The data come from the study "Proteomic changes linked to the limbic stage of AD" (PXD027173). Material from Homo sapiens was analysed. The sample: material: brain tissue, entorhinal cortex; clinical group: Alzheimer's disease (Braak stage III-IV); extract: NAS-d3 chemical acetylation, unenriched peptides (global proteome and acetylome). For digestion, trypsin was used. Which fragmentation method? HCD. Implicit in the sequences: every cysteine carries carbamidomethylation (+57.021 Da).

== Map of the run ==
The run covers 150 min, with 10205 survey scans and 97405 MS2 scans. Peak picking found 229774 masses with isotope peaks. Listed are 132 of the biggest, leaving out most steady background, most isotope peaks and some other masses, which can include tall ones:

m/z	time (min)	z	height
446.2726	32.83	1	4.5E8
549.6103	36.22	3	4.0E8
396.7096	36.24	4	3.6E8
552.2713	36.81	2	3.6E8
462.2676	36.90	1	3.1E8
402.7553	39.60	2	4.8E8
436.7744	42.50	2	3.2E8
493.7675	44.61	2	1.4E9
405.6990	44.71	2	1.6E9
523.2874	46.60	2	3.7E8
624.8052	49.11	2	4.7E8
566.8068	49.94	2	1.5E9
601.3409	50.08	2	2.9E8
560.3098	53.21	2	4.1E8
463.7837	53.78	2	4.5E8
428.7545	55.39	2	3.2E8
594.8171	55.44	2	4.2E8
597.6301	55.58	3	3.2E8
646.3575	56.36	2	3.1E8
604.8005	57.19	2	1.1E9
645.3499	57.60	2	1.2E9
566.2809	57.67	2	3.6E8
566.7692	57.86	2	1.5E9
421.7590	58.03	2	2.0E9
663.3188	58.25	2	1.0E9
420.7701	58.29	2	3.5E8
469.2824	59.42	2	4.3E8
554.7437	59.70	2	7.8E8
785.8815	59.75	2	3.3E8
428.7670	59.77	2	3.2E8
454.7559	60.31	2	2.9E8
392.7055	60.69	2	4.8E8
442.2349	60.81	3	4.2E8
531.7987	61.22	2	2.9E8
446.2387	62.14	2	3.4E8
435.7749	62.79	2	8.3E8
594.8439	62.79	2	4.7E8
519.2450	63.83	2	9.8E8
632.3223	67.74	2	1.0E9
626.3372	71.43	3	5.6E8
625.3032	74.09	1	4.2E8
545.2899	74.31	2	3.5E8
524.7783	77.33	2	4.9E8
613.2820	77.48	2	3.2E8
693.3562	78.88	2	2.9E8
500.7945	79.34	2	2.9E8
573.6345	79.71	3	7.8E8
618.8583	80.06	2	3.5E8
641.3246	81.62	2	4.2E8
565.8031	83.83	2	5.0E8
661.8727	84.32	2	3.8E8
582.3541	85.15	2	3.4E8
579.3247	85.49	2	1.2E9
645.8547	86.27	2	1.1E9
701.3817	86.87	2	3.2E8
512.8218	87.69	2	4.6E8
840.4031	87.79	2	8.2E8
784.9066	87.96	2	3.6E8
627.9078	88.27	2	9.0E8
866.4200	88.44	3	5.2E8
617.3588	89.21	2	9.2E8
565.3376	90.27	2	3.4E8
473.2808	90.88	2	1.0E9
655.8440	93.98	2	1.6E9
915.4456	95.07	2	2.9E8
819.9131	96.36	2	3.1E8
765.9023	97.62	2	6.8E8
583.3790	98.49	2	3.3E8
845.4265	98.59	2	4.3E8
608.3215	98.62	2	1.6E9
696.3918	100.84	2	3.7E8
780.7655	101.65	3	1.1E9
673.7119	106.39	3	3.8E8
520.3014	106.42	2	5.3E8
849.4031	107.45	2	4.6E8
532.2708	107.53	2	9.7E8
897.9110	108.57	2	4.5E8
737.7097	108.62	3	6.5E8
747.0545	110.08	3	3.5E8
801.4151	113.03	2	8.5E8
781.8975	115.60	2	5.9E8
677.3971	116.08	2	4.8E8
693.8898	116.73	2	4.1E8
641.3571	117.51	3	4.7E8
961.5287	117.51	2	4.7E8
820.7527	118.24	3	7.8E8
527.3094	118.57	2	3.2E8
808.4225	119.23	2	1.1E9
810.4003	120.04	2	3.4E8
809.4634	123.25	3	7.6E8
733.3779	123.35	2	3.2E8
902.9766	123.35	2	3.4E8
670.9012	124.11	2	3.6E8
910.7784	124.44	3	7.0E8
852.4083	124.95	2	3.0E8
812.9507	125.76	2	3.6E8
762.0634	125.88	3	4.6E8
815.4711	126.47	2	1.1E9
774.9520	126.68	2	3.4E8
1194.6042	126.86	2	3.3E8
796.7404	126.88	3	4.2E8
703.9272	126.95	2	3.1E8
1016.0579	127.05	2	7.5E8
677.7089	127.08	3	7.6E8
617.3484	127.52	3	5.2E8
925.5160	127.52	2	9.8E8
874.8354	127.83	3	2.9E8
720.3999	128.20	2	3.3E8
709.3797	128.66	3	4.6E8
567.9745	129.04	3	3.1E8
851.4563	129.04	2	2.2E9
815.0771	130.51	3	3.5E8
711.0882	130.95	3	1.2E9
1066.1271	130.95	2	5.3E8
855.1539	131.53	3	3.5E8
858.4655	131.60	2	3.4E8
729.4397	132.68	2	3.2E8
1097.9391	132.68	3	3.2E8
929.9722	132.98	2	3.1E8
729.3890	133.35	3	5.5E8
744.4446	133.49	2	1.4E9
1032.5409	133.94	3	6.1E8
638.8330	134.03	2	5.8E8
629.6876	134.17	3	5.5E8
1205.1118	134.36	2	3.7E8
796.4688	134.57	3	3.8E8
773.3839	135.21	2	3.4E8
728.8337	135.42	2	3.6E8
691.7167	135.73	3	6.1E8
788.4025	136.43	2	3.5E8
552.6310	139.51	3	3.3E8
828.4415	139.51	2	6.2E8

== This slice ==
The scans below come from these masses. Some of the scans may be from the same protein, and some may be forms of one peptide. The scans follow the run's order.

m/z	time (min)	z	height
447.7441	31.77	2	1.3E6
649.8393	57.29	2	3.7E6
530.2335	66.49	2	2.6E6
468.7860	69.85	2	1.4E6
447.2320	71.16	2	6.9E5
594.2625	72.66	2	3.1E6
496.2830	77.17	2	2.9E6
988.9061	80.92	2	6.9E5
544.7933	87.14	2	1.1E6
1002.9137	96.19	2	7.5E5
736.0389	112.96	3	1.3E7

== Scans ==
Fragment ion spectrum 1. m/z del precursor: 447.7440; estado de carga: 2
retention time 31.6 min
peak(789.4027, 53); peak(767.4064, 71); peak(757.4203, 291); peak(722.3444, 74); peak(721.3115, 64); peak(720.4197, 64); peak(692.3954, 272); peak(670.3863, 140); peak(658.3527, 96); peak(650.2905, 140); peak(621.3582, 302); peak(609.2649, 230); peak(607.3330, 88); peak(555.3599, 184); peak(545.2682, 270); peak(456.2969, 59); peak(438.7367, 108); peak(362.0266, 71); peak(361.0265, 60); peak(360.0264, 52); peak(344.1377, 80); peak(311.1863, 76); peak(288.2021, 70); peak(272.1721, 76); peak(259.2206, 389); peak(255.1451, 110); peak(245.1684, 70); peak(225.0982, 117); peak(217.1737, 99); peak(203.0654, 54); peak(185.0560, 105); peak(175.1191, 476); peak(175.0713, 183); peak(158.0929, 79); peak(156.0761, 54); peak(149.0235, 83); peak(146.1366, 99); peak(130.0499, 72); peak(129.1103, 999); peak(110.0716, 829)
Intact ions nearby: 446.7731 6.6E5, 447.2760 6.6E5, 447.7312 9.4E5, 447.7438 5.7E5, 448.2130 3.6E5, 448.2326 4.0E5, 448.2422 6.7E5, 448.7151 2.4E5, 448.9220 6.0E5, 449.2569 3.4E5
Proposed peptide: HSDVALPR
Probability: 0.99
Annotated peaks: 110.0716 immonium H; 158.0929 y1-NH3; 175.1191 y1; 225.0982 b2; 255.1451 y2-NH3; 272.1721 y2; 438.7367 parent-H2O 2+; 456.2969 y4; 555.3599 y5; 670.3863 y6; 757.4203 y7

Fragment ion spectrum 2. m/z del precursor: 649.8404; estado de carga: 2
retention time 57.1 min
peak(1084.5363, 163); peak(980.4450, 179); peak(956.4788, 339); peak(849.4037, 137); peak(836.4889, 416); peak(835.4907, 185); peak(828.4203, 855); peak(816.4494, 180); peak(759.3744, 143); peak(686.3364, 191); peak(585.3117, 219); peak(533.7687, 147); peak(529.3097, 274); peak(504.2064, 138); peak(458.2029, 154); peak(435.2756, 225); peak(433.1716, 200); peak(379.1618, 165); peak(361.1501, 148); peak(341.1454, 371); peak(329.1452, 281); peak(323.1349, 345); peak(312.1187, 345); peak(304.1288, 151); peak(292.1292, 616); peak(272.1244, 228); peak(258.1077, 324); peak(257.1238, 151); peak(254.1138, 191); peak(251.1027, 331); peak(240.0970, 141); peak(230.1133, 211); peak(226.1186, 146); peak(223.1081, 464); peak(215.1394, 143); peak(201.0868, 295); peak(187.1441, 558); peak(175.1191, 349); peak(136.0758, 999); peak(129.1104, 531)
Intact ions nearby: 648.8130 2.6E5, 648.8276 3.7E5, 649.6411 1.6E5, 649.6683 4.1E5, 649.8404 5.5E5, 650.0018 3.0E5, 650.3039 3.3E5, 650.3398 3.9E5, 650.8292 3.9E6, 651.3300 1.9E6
Proposed peptide: TIQGAPSDSGPLR
Probability: 0.85
Annotated peaks: 175.1191 y1; 187.1441 a2; 215.1394 b2; 226.1186 internal GAP; 257.1238 internal QGA; 529.3097 y5; 533.7687 y11-H2O 2+; 828.4203 y8; 956.4788 y10; 1084.5363 y11

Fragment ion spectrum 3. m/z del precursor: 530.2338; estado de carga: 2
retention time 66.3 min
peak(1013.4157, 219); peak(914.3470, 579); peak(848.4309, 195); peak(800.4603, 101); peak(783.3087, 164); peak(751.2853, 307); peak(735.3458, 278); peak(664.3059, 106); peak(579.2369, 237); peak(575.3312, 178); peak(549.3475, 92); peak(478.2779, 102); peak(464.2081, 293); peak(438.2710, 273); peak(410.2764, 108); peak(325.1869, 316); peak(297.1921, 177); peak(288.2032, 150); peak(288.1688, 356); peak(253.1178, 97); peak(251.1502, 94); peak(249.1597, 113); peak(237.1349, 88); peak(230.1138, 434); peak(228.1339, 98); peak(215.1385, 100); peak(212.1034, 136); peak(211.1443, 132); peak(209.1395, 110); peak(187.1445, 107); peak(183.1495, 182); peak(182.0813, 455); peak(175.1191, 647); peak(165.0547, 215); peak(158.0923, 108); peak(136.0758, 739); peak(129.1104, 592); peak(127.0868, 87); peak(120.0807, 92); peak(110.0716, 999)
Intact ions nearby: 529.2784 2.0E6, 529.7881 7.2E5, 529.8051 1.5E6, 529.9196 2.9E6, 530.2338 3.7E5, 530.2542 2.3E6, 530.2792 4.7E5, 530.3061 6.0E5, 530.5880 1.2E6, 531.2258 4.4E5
Proposed peptide: IYCFDADR
Probability: 0.40
Annotated peaks: 120.0807 immonium F; 136.0758 immonium Y; 158.0923 y1-NH3; 175.1191 y1; 249.1597 a2; 783.3087 y6

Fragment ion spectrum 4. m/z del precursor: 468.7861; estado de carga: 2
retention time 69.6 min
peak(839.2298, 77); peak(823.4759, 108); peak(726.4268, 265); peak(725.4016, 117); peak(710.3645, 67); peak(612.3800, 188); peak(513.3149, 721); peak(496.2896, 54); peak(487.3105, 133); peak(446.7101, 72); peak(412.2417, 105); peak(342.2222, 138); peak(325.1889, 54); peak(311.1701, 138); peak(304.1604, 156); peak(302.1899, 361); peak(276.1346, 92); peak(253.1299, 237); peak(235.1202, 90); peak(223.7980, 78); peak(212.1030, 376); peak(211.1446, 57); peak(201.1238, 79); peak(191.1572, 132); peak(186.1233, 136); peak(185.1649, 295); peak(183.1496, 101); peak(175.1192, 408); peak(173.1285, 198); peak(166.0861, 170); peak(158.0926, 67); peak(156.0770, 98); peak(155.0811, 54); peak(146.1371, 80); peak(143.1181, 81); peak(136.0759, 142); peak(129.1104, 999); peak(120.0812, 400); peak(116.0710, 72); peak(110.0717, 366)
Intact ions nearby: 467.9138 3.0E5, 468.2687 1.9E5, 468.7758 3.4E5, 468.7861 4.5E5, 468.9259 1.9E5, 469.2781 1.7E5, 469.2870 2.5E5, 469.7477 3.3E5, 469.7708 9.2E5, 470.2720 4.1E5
Proposed peptide: LPNVPLQR
Probability: 0.99
Annotated peaks: 158.0926 y1-NH3; 175.1192 y1; 183.1496 a2; 211.1446 b2; 311.1701 internal PNV; 325.1889 b3; 412.2417 y7 2+; 496.2896 y4-NH3; 513.3149 y4; 612.3800 y5; 726.4268 y6; 823.4759 y7

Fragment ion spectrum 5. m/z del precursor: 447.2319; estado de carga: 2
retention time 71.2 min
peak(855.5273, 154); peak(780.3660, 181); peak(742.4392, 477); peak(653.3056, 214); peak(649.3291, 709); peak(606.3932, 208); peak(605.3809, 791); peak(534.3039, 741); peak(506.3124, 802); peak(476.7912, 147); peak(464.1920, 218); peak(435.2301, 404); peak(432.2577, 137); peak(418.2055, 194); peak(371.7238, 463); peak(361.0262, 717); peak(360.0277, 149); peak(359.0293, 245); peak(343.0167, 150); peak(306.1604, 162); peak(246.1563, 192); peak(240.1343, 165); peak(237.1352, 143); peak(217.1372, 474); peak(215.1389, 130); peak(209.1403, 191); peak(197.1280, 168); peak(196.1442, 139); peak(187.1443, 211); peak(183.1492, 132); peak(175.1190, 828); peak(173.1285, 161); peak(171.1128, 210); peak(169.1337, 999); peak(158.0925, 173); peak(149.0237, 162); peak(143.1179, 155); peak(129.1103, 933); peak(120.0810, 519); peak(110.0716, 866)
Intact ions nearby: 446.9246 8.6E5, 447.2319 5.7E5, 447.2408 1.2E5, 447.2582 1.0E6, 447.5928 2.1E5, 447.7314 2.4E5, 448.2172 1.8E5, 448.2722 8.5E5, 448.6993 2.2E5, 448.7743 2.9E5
Proposed peptide: LMDVPYR
Probability: 0.99
Annotated peaks: 158.0925 y1-NH3; 175.1190 y1; 217.1372 a2; 418.2055 y3-NH3; 435.2301 y3; 534.3039 y4; 649.3291 y5; 780.3660 y6

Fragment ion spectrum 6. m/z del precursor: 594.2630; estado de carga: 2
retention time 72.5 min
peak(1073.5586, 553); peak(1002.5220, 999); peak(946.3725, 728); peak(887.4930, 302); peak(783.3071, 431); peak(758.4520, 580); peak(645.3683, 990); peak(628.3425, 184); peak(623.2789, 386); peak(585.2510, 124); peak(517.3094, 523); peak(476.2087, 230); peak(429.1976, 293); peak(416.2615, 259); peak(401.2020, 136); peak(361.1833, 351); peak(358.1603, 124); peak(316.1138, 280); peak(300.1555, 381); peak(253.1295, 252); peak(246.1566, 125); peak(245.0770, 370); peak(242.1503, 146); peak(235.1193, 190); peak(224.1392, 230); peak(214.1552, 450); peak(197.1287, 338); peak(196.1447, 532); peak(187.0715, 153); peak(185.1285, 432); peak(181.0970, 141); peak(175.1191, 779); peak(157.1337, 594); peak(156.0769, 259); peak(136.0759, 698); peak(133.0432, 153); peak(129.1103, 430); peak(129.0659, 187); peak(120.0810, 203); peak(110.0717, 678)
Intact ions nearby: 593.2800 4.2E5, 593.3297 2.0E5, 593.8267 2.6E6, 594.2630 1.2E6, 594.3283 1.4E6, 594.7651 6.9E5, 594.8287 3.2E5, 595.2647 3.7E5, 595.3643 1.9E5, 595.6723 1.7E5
Proposed peptide: QIYCFDADR
Probability: 0.99
Annotated peaks: 120.0810 immonium F; 133.0432 immonium C(cam); 136.0759 immonium Y; 175.1191 y1; 214.1552 a2; 224.1392 b2-H2O; 242.1503 b2; 361.1833 y3; 476.2087 y4; 585.2510 parent-H2O 2+; 623.2789 y5; 783.3071 y6; 946.3725 y7

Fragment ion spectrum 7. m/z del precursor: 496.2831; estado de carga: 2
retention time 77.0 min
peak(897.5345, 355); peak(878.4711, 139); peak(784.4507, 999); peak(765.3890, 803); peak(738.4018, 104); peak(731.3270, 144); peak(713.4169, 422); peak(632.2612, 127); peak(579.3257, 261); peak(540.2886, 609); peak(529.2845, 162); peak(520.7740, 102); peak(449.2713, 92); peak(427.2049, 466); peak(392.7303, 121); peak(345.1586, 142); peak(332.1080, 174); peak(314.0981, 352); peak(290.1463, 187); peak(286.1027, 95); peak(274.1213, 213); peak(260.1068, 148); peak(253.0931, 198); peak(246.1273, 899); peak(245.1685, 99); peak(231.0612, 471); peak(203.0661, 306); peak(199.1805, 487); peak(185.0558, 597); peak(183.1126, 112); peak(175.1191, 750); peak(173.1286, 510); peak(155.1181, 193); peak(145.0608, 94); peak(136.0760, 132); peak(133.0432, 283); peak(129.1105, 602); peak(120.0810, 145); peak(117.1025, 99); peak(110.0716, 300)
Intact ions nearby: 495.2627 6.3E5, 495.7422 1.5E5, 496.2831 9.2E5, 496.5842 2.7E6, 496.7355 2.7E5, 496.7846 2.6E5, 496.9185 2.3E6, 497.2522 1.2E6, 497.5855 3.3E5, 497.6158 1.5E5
Proposed peptide: LLGEGIYAR
Probability: 0.99
Annotated peaks: 136.0760 immonium Y; 175.1191 y1; 199.1805 a2; 579.3257 y5; 765.3890 y7; 878.4711 y8

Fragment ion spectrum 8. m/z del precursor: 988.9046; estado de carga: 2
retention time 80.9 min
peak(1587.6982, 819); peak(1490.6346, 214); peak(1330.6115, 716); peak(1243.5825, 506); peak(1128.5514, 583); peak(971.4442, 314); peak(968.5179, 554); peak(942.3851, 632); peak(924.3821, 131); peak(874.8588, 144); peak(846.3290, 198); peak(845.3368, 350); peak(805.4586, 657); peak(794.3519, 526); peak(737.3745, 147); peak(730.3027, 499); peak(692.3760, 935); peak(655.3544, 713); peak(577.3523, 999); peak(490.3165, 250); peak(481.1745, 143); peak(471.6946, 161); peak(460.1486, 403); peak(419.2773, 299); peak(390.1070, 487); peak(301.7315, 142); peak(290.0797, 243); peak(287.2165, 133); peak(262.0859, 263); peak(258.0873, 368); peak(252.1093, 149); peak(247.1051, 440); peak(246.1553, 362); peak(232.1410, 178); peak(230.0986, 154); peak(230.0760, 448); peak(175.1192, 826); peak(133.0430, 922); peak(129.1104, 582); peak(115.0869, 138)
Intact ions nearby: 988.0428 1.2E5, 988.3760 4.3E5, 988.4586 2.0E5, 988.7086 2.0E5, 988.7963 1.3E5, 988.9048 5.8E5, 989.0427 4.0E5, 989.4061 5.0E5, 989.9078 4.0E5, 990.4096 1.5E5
Proposed peptide: no reliable match

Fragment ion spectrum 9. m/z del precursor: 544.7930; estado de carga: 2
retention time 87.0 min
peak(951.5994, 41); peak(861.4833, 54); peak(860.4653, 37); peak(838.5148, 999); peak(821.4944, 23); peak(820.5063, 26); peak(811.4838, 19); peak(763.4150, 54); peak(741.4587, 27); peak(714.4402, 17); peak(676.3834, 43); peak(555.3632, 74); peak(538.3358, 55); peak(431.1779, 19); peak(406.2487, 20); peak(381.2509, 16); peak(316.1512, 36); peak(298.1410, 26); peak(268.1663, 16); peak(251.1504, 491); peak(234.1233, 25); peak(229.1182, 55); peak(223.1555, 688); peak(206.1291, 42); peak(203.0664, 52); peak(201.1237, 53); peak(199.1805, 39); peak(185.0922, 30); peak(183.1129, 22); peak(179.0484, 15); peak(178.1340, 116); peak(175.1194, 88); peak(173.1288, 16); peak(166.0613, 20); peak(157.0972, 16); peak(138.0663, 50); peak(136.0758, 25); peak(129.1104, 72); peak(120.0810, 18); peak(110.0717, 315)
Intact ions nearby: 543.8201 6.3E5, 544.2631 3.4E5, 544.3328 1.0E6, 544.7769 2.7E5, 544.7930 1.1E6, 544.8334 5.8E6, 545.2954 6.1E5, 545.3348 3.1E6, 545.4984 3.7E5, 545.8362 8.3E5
Proposed peptide: LDPSSAVLMR
Probability: 0.80
Annotated peaks: 175.1194 y1; 201.1237 a2; 229.1182 b2; 676.3834 y6; 763.4150 y7; 860.4653 y8
Probably co-isolated: HLPSVPGLLR, charge 2, m/z 544.83; its peaks: 251.1504 b2; 555.3632 y5; 741.4587 y7; 838.5148 y8; 951.5994 y9

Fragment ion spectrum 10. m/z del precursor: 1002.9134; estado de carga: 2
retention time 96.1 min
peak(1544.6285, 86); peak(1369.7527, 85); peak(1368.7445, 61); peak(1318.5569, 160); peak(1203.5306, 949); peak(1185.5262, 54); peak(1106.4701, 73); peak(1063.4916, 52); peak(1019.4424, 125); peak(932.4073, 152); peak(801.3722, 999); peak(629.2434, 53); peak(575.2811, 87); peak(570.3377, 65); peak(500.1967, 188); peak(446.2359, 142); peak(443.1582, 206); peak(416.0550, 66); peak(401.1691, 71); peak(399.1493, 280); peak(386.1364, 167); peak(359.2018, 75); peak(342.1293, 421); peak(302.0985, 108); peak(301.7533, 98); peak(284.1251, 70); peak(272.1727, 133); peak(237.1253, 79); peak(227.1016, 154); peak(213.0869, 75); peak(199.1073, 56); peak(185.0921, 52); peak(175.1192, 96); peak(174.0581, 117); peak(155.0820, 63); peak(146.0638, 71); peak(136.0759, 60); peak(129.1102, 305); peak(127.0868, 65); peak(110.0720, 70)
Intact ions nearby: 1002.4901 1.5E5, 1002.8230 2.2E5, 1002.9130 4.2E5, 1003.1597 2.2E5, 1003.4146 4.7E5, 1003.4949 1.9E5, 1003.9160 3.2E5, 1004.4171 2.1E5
Proposed peptide: (ac)-METGPEDPSSMPEESSPR
Probability: 0.99
Annotated peaks: 127.0868 internal GP-CO; 146.0638 a1; 155.0820 internal GP; 174.0581 b1; 175.1192 y1; 185.0921 internal PS; 199.1073 internal PE-CO; 213.0869 internal DP; 227.1016 internal PE; 272.1727 y2; 284.1251 internal GPE; 342.1293 internal PED; 359.2018 y3; 386.1364 b3-H2O; 399.1493 internal GPED; 401.1691 internal ESSP; 443.1582 b4-H2O; 446.2359 y4; 575.2811 y5; 801.3722 y7; 932.4073 y8; 1019.4424 y9; 1106.4701 y10; 1185.5262 y11-H2O; 1203.5306 y11; 1318.5569 y12; 1544.6285 y14

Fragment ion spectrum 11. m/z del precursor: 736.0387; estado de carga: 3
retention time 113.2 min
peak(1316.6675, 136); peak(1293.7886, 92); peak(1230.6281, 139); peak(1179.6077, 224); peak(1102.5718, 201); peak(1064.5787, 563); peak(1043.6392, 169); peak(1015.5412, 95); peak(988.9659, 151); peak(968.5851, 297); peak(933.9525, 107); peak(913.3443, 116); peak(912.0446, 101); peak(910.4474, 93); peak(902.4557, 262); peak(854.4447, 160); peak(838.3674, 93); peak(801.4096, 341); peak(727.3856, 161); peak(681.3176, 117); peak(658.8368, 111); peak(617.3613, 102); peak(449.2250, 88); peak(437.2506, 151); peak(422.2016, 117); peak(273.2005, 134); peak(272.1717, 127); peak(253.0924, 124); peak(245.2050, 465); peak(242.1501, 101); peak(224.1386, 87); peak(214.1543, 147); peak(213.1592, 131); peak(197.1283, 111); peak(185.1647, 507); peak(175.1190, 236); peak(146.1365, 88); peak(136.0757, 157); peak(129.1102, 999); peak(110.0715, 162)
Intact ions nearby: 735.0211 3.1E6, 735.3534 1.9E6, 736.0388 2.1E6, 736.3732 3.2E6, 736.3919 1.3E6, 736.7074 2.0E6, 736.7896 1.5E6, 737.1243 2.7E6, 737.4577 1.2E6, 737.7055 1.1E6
Proposed peptide: unassigned

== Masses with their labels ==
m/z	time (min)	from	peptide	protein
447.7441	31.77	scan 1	HSDVALPR	RIMS1
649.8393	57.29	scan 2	TIQGAPSDSGPLR	AMPH
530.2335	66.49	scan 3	IYCFDADR (only a guess)	PTPRZ1, if the peptide is right
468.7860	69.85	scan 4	LPNVPLQR	RIMS1
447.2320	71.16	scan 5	LMDVPYR	AGL
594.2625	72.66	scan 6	QIYCFDADR	PTPRZ1
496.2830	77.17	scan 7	LLGEGIYAR	AGL
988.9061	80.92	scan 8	unlabelled	-
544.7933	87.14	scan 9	LDPSSAVLMR (uncertain)	RIMS1, if the peptide is right
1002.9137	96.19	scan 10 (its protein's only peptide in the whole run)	(ac)-METGPEDPSSMPEESSPR	MGLL (rests on one peptide)
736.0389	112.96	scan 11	unlabelled	-

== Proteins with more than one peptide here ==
- Scans 1 and 4: 2 peptides of Regulating synaptic membrane exocytosis protein 1 (RIMS1, Q86UR5). These scans cover residues 390-397 and 969-976 of its 1692 residues. Scan 9 may belong here too.
- Scans 5 and 7: 2 peptides of Glycogen debranching enzyme (AGL, P35573). These scans cover residues 1063-1069 and 1139-1147 of its 1532 residues.